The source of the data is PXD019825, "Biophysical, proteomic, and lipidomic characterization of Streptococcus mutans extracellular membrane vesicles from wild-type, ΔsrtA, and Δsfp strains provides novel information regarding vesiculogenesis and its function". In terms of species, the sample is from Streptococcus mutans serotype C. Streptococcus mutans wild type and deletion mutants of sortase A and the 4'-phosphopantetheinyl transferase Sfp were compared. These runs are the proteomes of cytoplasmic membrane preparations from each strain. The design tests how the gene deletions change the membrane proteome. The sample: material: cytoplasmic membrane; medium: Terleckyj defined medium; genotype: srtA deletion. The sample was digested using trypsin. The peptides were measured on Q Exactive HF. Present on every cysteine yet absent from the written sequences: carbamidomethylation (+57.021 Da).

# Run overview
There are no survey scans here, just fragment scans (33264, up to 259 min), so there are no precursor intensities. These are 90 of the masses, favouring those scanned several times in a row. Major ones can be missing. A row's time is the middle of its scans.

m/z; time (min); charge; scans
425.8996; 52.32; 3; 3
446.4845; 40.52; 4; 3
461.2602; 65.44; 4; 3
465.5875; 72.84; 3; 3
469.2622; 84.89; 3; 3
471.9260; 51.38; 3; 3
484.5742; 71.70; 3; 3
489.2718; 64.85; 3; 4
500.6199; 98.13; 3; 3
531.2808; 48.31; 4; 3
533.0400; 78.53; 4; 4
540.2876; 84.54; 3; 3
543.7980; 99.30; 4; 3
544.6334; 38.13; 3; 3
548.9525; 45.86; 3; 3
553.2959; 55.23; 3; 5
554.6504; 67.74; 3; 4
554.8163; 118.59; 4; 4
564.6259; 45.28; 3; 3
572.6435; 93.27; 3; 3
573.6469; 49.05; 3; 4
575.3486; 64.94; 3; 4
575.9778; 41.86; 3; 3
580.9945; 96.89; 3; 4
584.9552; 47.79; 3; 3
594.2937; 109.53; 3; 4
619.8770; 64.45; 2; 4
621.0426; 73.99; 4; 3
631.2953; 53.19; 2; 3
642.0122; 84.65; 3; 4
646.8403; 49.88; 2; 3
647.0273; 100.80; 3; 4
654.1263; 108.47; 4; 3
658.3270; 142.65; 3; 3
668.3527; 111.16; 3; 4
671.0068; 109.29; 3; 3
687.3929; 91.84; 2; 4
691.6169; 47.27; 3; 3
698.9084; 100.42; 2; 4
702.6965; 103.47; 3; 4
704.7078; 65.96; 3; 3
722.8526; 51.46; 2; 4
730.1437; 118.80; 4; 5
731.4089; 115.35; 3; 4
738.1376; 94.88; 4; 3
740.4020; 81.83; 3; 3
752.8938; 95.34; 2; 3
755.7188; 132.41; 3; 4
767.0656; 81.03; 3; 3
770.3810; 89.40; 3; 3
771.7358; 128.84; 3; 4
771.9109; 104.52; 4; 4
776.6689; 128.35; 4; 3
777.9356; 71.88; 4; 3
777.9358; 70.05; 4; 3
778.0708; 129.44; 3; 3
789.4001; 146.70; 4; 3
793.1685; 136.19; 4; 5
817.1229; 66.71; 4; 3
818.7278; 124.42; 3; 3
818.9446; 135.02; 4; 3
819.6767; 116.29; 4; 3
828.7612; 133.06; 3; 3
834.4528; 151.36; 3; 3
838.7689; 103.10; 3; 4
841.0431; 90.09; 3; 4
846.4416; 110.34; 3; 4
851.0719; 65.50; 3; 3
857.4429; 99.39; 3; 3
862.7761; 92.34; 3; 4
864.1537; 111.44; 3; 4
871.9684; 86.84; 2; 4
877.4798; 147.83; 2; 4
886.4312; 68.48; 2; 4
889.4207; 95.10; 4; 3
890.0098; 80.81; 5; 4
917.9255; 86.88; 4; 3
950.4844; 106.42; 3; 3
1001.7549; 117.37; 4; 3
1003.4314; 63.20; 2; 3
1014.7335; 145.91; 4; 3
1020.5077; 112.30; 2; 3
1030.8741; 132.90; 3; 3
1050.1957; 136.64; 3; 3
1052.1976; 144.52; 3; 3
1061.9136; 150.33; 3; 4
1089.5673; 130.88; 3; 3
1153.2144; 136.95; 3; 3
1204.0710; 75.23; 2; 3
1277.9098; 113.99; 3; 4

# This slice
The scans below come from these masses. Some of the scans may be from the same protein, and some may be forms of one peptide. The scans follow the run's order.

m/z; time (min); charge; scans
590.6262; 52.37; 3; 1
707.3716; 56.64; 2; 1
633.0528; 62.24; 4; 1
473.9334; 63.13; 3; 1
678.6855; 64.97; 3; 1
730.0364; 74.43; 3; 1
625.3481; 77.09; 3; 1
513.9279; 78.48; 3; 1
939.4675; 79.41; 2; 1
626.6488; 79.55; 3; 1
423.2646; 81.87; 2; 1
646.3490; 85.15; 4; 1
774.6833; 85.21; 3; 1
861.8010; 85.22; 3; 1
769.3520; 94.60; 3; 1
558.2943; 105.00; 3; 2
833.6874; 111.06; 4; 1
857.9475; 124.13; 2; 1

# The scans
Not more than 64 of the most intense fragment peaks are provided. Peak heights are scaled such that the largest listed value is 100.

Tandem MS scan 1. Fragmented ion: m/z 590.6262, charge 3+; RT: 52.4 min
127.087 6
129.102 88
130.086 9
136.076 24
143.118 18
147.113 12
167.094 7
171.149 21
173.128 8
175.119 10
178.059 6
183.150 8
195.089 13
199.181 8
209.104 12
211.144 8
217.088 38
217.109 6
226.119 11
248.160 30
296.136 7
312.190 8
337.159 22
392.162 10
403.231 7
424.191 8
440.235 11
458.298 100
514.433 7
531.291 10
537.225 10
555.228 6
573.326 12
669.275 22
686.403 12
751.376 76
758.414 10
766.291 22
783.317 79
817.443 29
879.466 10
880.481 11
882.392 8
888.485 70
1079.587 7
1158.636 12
Shortlist:
1. AHQSMNNVAMLDPITK: 99%
Source protein: Acetolactate synthase AlsS (alsS, A0AAX1K318)
Peak annotations:
127.087 6 none
129.102 88 y1-H2O
130.086 9 y1-NH3
136.076 24 none
143.118 18 none
147.113 12 y1
167.094 7 none
171.149 21 none
173.128 8 none
175.119 10 none
178.059 6 none
183.150 8 int(PI-CO)
195.089 13 none
199.181 8 none
209.104 12 b2
211.144 8 int(PI)
217.088 38 none
217.109 6 none
226.119 11 none
248.160 30 y2
296.136 7 none
312.190 8 int(PIT)
337.159 22 b3
392.162 10 b7++
403.231 7 none
424.191 8 b4
440.235 11 none
458.298 100 y4
514.433 7 none
531.291 10 none
537.225 10 b5-H2O
555.228 6 b5
573.326 12 y5
669.275 22 b6
686.403 12 y6
751.376 76 none
758.414 10 none
766.291 22 b7-NH3
783.317 79 b7
817.443 29 y7
879.466 10 none
880.481 11 none
882.392 8 b8
888.485 70 y8
1079.587 7 none
1158.636 12 none
Likely also present: GLGHTGGTLDKLESIKGYQVER, charge 4, m/z 590.32; its peaks: 175.119 [y1]; 403.231 [y3]; 751.376 [y6]; 879.466 [y7]; 1079.587 [y9]

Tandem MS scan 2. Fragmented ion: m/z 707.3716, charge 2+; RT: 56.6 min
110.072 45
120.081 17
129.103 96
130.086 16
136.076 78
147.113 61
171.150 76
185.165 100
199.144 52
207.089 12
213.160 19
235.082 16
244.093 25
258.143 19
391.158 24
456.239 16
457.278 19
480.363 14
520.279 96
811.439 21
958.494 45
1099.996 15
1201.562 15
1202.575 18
Shortlist:
1. VIDQFYKPFEK: 99%
Source protein: DNA topoisomerase 1 (topA, Q8DUD3)
Peak annotations:
110.072 45 none
120.081 17 imm F
129.103 96 y1-H2O
130.086 16 y1-NH3
136.076 78 imm Y
147.113 61 y1
171.150 76 none
185.165 100 a2
199.144 52 none
207.089 12 none
213.160 19 b2
235.082 16 none
244.093 25 int(DQ)
258.143 19 y2-H2O
391.158 24 int(DQF)
456.239 16 b4
457.278 19 none
480.363 14 none
520.279 96 y4
811.439 21 y6
958.494 45 y7
1099.996 15 none
1201.562 15 none
1202.575 18 none

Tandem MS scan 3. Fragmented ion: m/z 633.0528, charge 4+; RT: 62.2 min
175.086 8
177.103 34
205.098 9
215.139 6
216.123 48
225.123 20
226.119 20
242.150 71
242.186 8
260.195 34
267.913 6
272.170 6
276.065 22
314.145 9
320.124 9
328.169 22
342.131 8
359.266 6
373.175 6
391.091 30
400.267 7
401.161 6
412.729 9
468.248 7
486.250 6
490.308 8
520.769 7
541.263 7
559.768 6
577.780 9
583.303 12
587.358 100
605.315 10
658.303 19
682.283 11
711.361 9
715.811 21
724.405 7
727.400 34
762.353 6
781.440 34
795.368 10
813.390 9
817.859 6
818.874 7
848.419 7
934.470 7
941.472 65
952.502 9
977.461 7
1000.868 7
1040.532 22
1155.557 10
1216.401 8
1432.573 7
Shortlist:
1. IQIKDEPAGFDCDVCGHPMVIK: 99%
Source protein: DNA topoisomerase 1 (topA, Q8DUD3)
Peak annotations:
175.086 8 none
177.103 34 int(GF-CO)
205.098 9 int(GF)
215.139 6 none
216.123 48 none
225.123 20 b2-NH3
226.119 20 int(PAG)
242.150 71 b2
242.186 8 y2-H2O
260.195 34 y2
267.913 6 none
272.170 6 none
276.065 22 int(DC)
314.145 9 none
320.124 9 int(GFD)
328.169 22 int(PMV)
342.131 8 int(DEP)
359.266 6 y3
373.175 6 none
391.091 30 int(DCD)
400.267 7 none
401.161 6 none
412.729 9 b7++
468.248 7 b9-NH3++
486.250 6 none
490.308 8 y4
520.769 7 y9++
541.263 7 none
559.768 6 none
577.780 9 none
583.303 12 none
587.358 100 y5
605.315 10 none
658.303 19 y11++
682.283 11 none
711.361 9 none
715.811 21 y12++
724.405 7 y6
727.400 34 b6
762.353 6 none
781.440 34 y7
795.368 10 none
813.390 9 none
817.859 6 y14++
818.874 7 none
848.419 7 none
934.470 7 none
941.472 65 y8
952.502 9 b9
977.461 7 none
1000.868 7 none
1040.532 22 y9
1155.557 10 y10
1216.401 8 none
1432.573 7 none

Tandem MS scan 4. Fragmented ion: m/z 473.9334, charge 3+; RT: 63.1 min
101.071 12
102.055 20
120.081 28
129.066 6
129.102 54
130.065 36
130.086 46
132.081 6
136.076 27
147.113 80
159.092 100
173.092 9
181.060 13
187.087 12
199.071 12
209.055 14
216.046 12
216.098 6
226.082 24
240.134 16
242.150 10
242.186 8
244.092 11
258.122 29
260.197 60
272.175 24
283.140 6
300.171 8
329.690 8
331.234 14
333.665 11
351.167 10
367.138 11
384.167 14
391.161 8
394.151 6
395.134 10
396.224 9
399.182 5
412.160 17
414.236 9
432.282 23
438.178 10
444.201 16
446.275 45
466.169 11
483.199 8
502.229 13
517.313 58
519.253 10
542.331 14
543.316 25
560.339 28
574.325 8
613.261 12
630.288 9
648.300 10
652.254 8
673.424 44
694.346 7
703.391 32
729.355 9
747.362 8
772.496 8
Shortlist:
1. EKFDQVLQTALK: 99%
Source protein: Acetolactate synthase AlsS (alsS, A0AAX1K318)
Peak annotations:
101.071 12 imm Q
102.055 20 a1
120.081 28 imm F
129.066 6 none
129.102 54 y1-H2O
130.065 36 none
130.086 46 y1-NH3
132.081 6 none
136.076 27 none
147.113 80 y1
159.092 100 none
173.092 9 none
181.060 13 none
187.087 12 none
199.071 12 none
209.055 14 none
216.046 12 none
216.098 6 none
226.082 24 none
240.134 16 b2-H2O
242.150 10 none
242.186 8 y2-H2O
244.092 11 none
258.122 29 none
260.197 60 y2
272.175 24 none
283.140 6 none
300.171 8 none
329.690 8 none
331.234 14 y3
333.665 11 none
351.167 10 none
367.138 11 none
384.167 14 none
391.161 8 int(FDQ)
394.151 6 none
395.134 10 none
396.224 9 none
399.182 5 none
412.160 17 none
414.236 9 int(LQTA)
432.282 23 y4
438.178 10 none
444.201 16 none
446.275 45 none
466.169 11 none
483.199 8 none
502.229 13 b4-H2O
517.313 58 none
519.253 10 int(KFDQ)
542.331 14 y5-H2O
543.316 25 y5-NH3
560.339 28 y5
574.325 8 none
613.261 12 none
630.288 9 b5-H2O
648.300 10 b5
652.254 8 none
673.424 44 y6
694.346 7 none
703.391 32 none
729.355 9 b6-H2O
747.362 8 b6
772.496 8 y7

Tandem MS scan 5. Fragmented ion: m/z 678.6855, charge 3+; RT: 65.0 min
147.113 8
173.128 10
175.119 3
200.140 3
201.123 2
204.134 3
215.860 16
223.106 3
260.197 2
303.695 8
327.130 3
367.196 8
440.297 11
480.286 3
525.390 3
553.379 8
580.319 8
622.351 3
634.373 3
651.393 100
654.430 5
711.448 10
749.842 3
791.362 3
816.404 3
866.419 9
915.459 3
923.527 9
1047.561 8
Shortlist:
1. RAVIITGPDNMDEAALYGK: 99%
Source protein: Anthranilate phosphoribosyltransferase (trpD, Q8DVF6)
Peak annotations:
147.113 8 y1
173.128 10 none
175.119 3 none
200.140 3 none
201.123 2 none
204.134 3 y2
215.860 16 none
223.106 3 none
260.197 2 none
303.695 8 none
327.130 3 int(PDN)
367.196 8 y3
440.297 11 b4
480.286 3 y4
525.390 3 none
553.379 8 b5
580.319 8 none
622.351 3 y6
634.373 3 none
651.393 100 none
654.430 5 b6
711.448 10 b7
749.842 3 none
791.362 3 none
816.404 3 none
866.419 9 y8
915.459 3 none
923.527 9 b9
1047.561 8 none

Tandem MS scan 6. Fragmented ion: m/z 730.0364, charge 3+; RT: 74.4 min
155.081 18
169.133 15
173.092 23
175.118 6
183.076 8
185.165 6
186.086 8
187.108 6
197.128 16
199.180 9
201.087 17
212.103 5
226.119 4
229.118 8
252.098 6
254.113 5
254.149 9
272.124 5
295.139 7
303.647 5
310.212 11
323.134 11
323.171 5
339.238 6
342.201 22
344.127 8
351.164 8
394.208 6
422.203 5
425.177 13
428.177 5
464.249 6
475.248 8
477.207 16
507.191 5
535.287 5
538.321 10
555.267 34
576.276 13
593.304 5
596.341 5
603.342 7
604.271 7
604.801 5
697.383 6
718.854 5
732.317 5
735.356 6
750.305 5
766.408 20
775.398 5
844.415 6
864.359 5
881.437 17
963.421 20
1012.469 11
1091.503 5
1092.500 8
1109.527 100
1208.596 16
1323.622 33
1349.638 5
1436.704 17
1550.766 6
Shortlist:
1. EAANGPVLIDVPMDYKDNVK: 99%
Source protein: Acetolactate synthase AlsS (alsS, A0AAX1K318)
Peak annotations:
155.081 18 int(GP)
169.133 15 int(PV-CO)
173.092 23 a2
175.118 6 none
183.076 8 b2-H2O
185.165 6 none
186.086 8 int(AN)
187.108 6 none
197.128 16 int(PV)
199.180 9 none
201.087 17 b2
212.103 5 none
226.119 4 none
229.118 8 int(ID)
252.098 6 none
254.113 5 b3-H2O
254.149 9 int(GPV)
272.124 5 b3
295.139 7 none
303.647 5 none
310.212 11 int(PVL)
323.134 11 none
323.171 5 none
339.238 6 none
342.201 22 int(LID)
344.127 8 int(PMD)
351.164 8 none
394.208 6 none
422.203 5 none
425.177 13 b5-H2O
428.177 5 none
464.249 6 none
475.248 8 y4
477.207 16 none
507.191 5 int(PMDY)
535.287 5 none
538.321 10 int(PVLID)
555.267 34 y9++
576.276 13 none
593.304 5 none
596.341 5 none
603.342 7 y5
604.271 7 none
604.801 5 y10++
697.383 6 none
718.854 5 y12++
732.317 5 none
735.356 6 none
750.305 5 none
766.408 20 y6
775.398 5 y13++
844.415 6 none
864.359 5 none
881.437 17 y7
963.421 20 none
1012.469 11 y8
1091.503 5 none
1092.500 8 y9-NH3
1109.527 100 y9
1208.596 16 y10
1323.622 33 y11
1349.638 5 none
1436.704 17 y12
1550.766 6 none

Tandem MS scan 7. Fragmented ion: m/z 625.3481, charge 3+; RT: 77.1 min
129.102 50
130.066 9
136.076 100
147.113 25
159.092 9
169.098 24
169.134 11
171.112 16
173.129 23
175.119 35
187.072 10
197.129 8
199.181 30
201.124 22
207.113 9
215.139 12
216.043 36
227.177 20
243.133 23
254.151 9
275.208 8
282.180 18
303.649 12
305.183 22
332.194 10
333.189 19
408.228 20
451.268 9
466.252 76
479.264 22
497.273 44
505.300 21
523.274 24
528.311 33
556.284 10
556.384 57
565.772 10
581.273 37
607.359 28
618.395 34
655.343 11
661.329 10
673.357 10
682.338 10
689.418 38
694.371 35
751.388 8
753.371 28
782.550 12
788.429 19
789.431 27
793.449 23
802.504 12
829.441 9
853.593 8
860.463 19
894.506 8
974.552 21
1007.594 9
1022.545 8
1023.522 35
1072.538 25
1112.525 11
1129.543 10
Shortlist: unidentified

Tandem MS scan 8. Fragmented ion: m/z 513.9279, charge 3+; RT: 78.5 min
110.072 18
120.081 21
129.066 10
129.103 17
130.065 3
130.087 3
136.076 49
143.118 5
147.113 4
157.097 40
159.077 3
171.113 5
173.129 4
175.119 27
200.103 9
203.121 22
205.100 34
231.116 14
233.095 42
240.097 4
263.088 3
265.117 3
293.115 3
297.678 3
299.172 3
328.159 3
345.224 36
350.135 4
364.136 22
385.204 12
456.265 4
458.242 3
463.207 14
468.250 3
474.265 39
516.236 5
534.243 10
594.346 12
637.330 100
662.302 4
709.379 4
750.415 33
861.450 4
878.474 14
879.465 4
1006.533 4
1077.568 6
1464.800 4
Shortlist:
1. TMMVAQQLYEGIR: 99%
Source protein: DNA topoisomerase 1 (topA, Q8DUD3)
Peak annotations:
110.072 18 none
120.081 21 none
129.066 10 none
129.103 17 none
130.065 3 none
130.087 3 none
136.076 49 imm Y
143.118 5 int(VA-CO)
147.113 4 none
157.097 40 none
159.077 3 none
171.113 5 int(VA)
173.129 4 none
175.119 27 y1
200.103 9 int(AQ)
203.121 22 int(MV-CO)
205.100 34 a2
231.116 14 int(MV)
233.095 42 b2
240.097 4 none
263.088 3 int(MM)
265.117 3 int(YE-CO)
293.115 3 int(YE)
297.678 3 none
299.172 3 int(VAQ)
328.159 3 int(AQQ)
345.224 36 y3
350.135 4 int(YEG)
364.136 22 b3
385.204 12 none
456.265 4 none
458.242 3 none
463.207 14 b4
468.250 3 none
474.265 39 y4
516.236 5 b5-H2O
534.243 10 b5
594.346 12 none
637.330 100 y5
662.302 4 b6
709.379 4 none
750.415 33 y6
861.450 4 y7-NH3
878.474 14 y7
879.465 4 none
1006.533 4 y8
1077.568 6 y9
1464.800 4 none

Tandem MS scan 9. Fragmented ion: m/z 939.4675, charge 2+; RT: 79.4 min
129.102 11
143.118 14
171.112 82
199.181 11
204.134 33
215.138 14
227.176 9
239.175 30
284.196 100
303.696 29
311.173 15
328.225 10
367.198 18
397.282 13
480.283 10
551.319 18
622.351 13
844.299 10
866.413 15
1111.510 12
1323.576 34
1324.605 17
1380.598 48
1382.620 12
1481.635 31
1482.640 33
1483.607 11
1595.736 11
Compared with scan 5, the neutral mass is about 156.11 Da lighter. Shared peaks include scan 5's y2, y3, y4, y6 and y8.
Shortlist:
1. AVIITGPDNMDEAALYGK: 99%
Source protein: Anthranilate phosphoribosyltransferase (trpD, Q8DVF6)
Peak annotations:
129.102 11 y1-H2O
143.118 14 a2
171.112 82 b2
199.181 11 int(II-CO)
204.134 33 y2
215.138 14 int(IT)
227.176 9 int(II)
239.175 30 none
284.196 100 b3
303.696 29 none
311.173 15 none
328.225 10 int(IIT)
367.198 18 y3
397.282 13 b4
480.283 10 y4
551.319 18 y5
622.351 13 y6
844.299 10 none
866.413 15 y8
1111.510 12 y10
1323.576 34 y12
1324.605 17 none
1380.598 48 y13
1382.620 12 none
1481.635 31 y14
1482.640 33 y14 isotope
1483.607 11 none
1595.736 11 none

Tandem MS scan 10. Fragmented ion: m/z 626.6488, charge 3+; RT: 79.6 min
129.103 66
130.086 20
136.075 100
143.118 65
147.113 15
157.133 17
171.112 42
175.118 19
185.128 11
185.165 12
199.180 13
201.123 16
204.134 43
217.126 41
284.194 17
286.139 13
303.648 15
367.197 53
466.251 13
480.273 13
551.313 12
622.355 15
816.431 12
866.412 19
The same neutral mass as scan 9, in a different charge state and at about the same time. The peaks in common include that scan's b2, b3, y2, y3, y4, y5, y6 and y8.
Shortlist:
1. AVIITGPDNMDEAALYGK: 99%
Source protein: Anthranilate phosphoribosyltransferase (trpD, Q8DVF6)
Peak annotations:
129.103 66 y1-H2O
130.086 20 y1-NH3
136.075 100 imm Y
143.118 65 a2
147.113 15 y1
157.133 17 int(AL-CO)
171.112 42 b2
175.118 19 none
185.128 11 int(AL)
185.165 12 none
199.180 13 none
201.123 16 none
204.134 43 y2
217.126 41 none
284.194 17 b3
286.139 13 none
303.648 15 none
367.197 53 y3
466.251 13 none
480.273 13 y4
551.313 12 y5
622.355 15 y6
816.431 12 none
866.412 19 y8

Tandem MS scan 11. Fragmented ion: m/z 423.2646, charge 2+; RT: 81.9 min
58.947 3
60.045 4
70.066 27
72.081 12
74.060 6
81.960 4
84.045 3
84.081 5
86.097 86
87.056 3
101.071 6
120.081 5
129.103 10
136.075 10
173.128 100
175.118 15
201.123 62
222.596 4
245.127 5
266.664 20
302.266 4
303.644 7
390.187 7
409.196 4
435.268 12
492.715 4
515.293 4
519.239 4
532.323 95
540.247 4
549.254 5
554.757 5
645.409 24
Shortlist:
1. SLLPFIR: 95%
Source protein: NADPH-dependent FMN reductase-like domain-containing protein (SMU_125, Q8DWD8)
Peak annotations:
58.947 3 none
60.045 4 a1
70.066 27 imm P
72.081 12 none
74.060 6 none
81.960 4 none
84.045 3 none
84.081 5 none
86.097 86 imm L/I
87.056 3 none
101.071 6 none
120.081 5 imm F
129.103 10 none
136.075 10 none
173.128 100 a2
175.118 15 y1
201.123 62 b2
222.596 4 none
245.127 5 int(PF)
266.664 20 y4++
302.266 4 none
303.644 7 none
390.187 7 none
409.196 4 none
435.268 12 y3
492.715 4 none
515.293 4 y4-NH3
519.239 4 none
532.323 95 y4
540.247 4 none
549.254 5 none
554.757 5 none
645.409 24 y5

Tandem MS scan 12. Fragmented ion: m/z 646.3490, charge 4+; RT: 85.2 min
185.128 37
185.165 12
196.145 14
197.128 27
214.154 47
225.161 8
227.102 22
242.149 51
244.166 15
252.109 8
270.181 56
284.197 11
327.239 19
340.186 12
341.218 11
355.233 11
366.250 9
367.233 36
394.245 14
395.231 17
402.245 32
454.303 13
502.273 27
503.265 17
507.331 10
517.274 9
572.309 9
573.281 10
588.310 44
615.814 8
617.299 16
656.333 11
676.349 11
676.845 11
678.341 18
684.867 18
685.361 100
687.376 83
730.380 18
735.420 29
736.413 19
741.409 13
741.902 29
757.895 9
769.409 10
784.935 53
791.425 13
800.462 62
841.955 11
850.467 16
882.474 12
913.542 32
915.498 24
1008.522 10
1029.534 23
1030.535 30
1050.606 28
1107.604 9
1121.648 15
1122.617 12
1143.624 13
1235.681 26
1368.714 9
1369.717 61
Shortlist:
1. QIGILGGNFNPVHNAHLLVADQVR: 90%
Source protein: Probable nicotinate-nucleotide adenylyltransferase (nadD, Q8DSI6)
Peak annotations:
185.128 37 none
185.165 12 none
196.145 14 none
197.128 27 int(PV)
214.154 47 a2
225.161 8 none
227.102 22 none
242.149 51 b2
244.166 15 none
252.109 8 int(HN)
270.181 56 none
284.197 11 int(IGI)
327.239 19 none
340.186 12 none
341.218 11 int(GILG)
355.233 11 none
366.250 9 none
367.233 36 none
394.245 14 b4-H2O
395.231 17 b4-NH3
402.245 32 y3
454.303 13 none
502.273 27 none
503.265 17 none
507.331 10 b5-H2O
517.274 9 y4
572.309 9 none
573.281 10 none
588.310 44 y5
615.814 8 none
617.299 16 none
656.333 11 none
676.349 11 none
676.845 11 none
678.341 18 none
684.867 18 none
685.361 100 none
687.376 83 y6
730.380 18 none
735.420 29 b8-H2O
736.413 19 y13++
741.409 13 none
741.902 29 none
757.895 9 b15-H2O++
769.409 10 none
784.935 53 y14++
791.425 13 none
800.462 62 y7
841.955 11 y15++
850.467 16 none
882.474 12 b9-H2O
913.542 32 y8
915.498 24 y16++
1008.522 10 none
1029.534 23 y19++
1030.535 30 none
1050.606 28 y9
1107.604 9 none
1121.648 15 y10
1122.617 12 none
1143.624 13 none
1235.681 26 y11
1368.714 9 none
1369.717 61 none
Likely also present: AIGLVIPELNGKLDGAAQR, charge 3, m/z 645.70; its peaks: 185.128 [b2]; 355.233 [b4]; 454.303 [b5]; 502.273 [y5]; 617.299 [y6]; 730.380 [y7]; 1368.714 [y13]

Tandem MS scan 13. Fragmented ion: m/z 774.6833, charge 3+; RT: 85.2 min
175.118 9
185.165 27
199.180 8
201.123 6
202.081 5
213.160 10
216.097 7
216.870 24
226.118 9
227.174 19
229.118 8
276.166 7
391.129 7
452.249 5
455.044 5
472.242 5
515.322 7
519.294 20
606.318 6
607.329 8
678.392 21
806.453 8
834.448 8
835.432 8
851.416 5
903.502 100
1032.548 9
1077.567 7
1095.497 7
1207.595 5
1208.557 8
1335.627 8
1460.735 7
Shortlist:
1. SSM(ox)SIDFDNNYEPQYINIR: 90%
Source protein: DNA topoisomerase 1 (topA, Q8DUD3)
Peak annotations:
175.118 9 y1
185.165 27 none
199.180 8 none
201.123 6 int(SI)
202.081 5 none
213.160 10 none
216.097 7 none
216.870 24 none
226.118 9 int(PQ)
227.174 19 none
229.118 8 int(ID)
276.166 7 none
391.129 7 b4-H2O
452.249 5 y7++
455.044 5 none
472.242 5 none
515.322 7 y4
519.294 20 none
606.318 6 none
607.329 8 none
678.392 21 y5
806.453 8 y6
834.448 8 none
835.432 8 none
851.416 5 none
903.502 100 y7
1032.548 9 y8
1077.567 7 none
1095.497 7 none
1207.595 5 none
1208.557 8 none
1335.627 8 none
1460.735 7 none

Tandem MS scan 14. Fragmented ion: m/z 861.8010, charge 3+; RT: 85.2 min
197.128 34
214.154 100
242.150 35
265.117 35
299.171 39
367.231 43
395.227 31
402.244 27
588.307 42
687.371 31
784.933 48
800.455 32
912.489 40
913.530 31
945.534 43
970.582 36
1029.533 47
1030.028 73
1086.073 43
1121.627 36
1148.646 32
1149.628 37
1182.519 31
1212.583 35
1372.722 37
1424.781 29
Shortlist:
1. QIGILGGNFNPVHNAHLLVADQVR selected as M+1: 98%
Source protein: Probable nicotinate-nucleotide adenylyltransferase (nadD, Q8DSI6)
Peak annotations:
197.128 34 int(PV)
214.154 100 a2
242.150 35 b2
265.117 35 none
299.171 39 b3
367.231 43 none
395.227 31 b4-NH3
402.244 27 y3
588.307 42 y5
687.371 31 y6
784.933 48 y14++
800.455 32 y7
912.489 40 none
913.530 31 y8
945.534 43 none
970.582 36 none
1029.533 47 y19++
1030.028 73 y19++ isotope
1086.073 43 y20++
1121.627 36 y10
1148.646 32 none
1149.628 37 none
1182.519 31 none
1212.583 35 none
1372.722 37 y12
1424.781 29 none

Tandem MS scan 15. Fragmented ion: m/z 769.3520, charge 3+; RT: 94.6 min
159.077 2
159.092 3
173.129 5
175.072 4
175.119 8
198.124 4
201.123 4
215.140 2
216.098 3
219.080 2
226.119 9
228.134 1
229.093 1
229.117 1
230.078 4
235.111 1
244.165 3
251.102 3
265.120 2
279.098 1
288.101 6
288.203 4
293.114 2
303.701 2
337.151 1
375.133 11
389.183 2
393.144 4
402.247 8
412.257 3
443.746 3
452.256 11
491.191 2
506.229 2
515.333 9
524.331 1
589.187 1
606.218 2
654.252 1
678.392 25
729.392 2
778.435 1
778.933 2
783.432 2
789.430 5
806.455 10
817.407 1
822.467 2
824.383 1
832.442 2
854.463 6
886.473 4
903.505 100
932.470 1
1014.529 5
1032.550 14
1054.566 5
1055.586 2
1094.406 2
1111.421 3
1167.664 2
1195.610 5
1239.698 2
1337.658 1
Compared with scan 13, this peptide measures about 15.99 Da lighter. Recurring here: that scan's y1, y4, y5, y6, y7, y7++ and y8.
Shortlist:
1. SSMSIDFDNNYEPQYINIR: 99%
Source protein: DNA topoisomerase 1 (topA, Q8DUD3)
Peak annotations:
159.077 2 none
159.092 3 none
173.129 5 int(SI-CO)
175.072 4 b2
175.119 8 y1
198.124 4 int(PQ-CO)
201.123 4 int(SI)
215.140 2 none
216.098 3 none
219.080 2 int(SM)
226.119 9 int(PQ)
228.134 1 int(IN)
229.093 1 int(NN)
229.117 1 int(ID)
230.078 4 int(DN)
235.111 1 none
244.165 3 none
251.102 3 none
265.120 2 int(YE-CO)
279.098 1 none
288.101 6 b3-H2O
288.203 4 y2
293.114 2 int(YE)
303.701 2 none
337.151 1 none
375.133 11 b4-H2O
389.183 2 int(PQY)
393.144 4 b4
402.247 8 y3
412.257 3 none
443.746 3 y7-NH3++
452.256 11 y7++
491.191 2 int(FDNN)
506.229 2 b5
515.333 9 y4
524.331 1 none
589.187 1 none
606.218 2 none
654.252 1 none
678.392 25 y5
729.392 2 int(PQYINI)
778.435 1 none
778.933 2 none
783.432 2 none
789.430 5 y6-NH3
806.455 10 y6
817.407 1 none
822.467 2 none
824.383 1 none
832.442 2 none
854.463 6 none
886.473 4 y7-NH3
903.505 100 y7
932.470 1 none
1014.529 5 y8-H2O
1032.550 14 y8
1054.566 5 none
1055.586 2 none
1094.406 2 b10-NH3
1111.421 3 none
1167.664 2 none
1195.610 5 y9
1239.698 2 none
1337.658 1 none

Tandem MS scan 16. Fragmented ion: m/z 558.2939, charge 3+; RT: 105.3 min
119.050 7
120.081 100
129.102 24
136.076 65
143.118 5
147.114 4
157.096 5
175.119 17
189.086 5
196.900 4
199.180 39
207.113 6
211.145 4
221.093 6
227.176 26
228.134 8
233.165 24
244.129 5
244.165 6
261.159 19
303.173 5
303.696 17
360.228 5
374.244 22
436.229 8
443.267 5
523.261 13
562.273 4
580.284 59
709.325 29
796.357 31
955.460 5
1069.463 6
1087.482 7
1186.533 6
Shortlist:
1. ILFIVGSFSEGSFNR: 99%
Source protein: NADPH-dependent FMN reductase-like domain-containing protein (SMU_125, Q8DWD8)
Peak annotations:
119.050 7 none
120.081 100 imm F
129.102 24 int(VG-CO)
136.076 65 none
143.118 5 none
147.114 4 none
157.096 5 int(VG)
175.119 17 y1
189.086 5 none
196.900 4 none
199.180 39 a2
207.113 6 none
211.145 4 none
221.093 6 none
227.176 26 b2
228.134 8 none
233.165 24 int(LF-CO)
244.129 5 int(VGS)
244.165 6 none
261.159 19 int(LF)
303.173 5 none
303.696 17 none
360.228 5 int(FIV)
374.244 22 b3
436.229 8 y3
443.267 5 none
523.261 13 y4
562.273 4 y5-H2O
580.284 59 y5
709.325 29 y6
796.357 31 y7
955.460 5 none
1069.463 6 y10-H2O
1087.482 7 y10
1186.533 6 none

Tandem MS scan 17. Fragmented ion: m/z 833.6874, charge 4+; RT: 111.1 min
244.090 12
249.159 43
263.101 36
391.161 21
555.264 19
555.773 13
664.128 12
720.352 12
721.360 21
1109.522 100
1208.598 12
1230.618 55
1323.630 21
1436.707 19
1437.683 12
Against scan 6, the neutral mass is about 1143.63 Da heavier. Shared peaks include scan 6's y9, y9++, y10, y11 and y12.
Shortlist:
1. FDQVLQTALKEAANGPVLIDVPMDYKDNVK: 60%
2. something unlisted: 40%
Source protein: Acetolactate synthase AlsS (alsS, A0AAX1K318), if the peptide is right
Peak annotations:
244.090 12 int(DQ)
249.159 43 none
263.101 36 b2
391.161 21 b3
555.264 19 y9++
555.773 13 none
664.128 12 none
720.352 12 none
721.360 21 none
1109.522 100 y9
1208.598 12 y10
1230.618 55 none
1323.630 21 y11
1436.707 19 y12
1437.683 12 none

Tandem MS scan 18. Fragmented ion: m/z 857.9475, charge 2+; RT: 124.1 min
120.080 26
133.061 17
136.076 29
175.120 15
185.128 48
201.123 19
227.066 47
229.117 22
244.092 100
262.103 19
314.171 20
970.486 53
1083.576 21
Shortlist:
1. LAELSAQADALLSAVEN: 90%
Source protein: NADPH-dependent FMN reductase-like domain-containing protein (SMU_125, Q8DWD8)
Peak annotations:
120.080 26 none
133.061 17 y1
136.076 29 none
175.120 15 none
185.128 48 b2
201.123 19 int(LS)
227.066 47 none
229.117 22 int(VE)
244.092 100 y2-H2O
262.103 19 y2
314.171 20 b3
970.486 53 b10
1083.576 21 b11

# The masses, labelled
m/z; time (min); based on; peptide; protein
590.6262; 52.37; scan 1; AHQSMNNVAMLDPITK; alsS
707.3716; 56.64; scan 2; VIDQFYKPFEK; topA
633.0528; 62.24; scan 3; IQIKDEPAGFDCDVCGHPMVIK; topA
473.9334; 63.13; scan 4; EKFDQVLQTALK; alsS
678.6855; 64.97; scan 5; RAVIITGPDNMDEAALYGK; trpD
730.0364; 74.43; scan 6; EAANGPVLIDVPMDYKDNVK; alsS
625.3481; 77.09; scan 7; unlabelled; -
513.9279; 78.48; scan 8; TMMVAQQLYEGIR; topA
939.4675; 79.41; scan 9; AVIITGPDNMDEAALYGK; trpD
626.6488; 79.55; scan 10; AVIITGPDNMDEAALYGK; trpD
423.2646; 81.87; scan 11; SLLPFIR; NADPH-dependent FMN reductase-like domain-containing protein (Q8DWD8)
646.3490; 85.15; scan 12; QIGILGGNFNPVHNAHLLVADQVR; nadD
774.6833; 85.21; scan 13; SSM(ox)SIDFDNNYEPQYINIR; topA
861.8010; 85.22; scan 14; QIGILGGNFNPVHNAHLLVADQVR selected as M+1; nadD
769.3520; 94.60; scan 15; SSMSIDFDNNYEPQYINIR; topA
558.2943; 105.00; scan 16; ILFIVGSFSEGSFNR; NADPH-dependent FMN reductase-like domain-containing protein (Q8DWD8)
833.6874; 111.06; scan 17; FDQVLQTALKEAANGPVLIDVPMDYKDNVK (uncertain); alsS, if the peptide is right
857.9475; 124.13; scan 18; LAELSAQADALLSAVEN; NADPH-dependent FMN reductase-like domain-containing protein (Q8DWD8)

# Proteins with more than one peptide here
- Scans 1, 4 and 6: 3 peptides of Acetolactate synthase AlsS (alsS, A0AAX1K318). These scans cover residues 115-130 and 517-548 of its 559 residues. Scan 17 may belong here too.
- Scans 2, 3, 8, 13 and 15: 4 peptides of DNA topoisomerase 1 (topA, Q8DUD3). These scans cover residues 58-76, 292-304, 557-567 and 579-600 of its 705 residues.
- Scans 5, 9 and 10: 2 peptides of Anthranilate phosphoribosyltransferase (trpD, Q8DVF6). These scans cover residues 213-231 of its 335 residues.
- Scans 11, 16 and 18: 3 peptides of NADPH-dependent FMN reductase-like domain-containing protein (SMU_125, Q8DWD8). These scans cover residues 5-19, 133-139 and 168-184 of its 184 residues.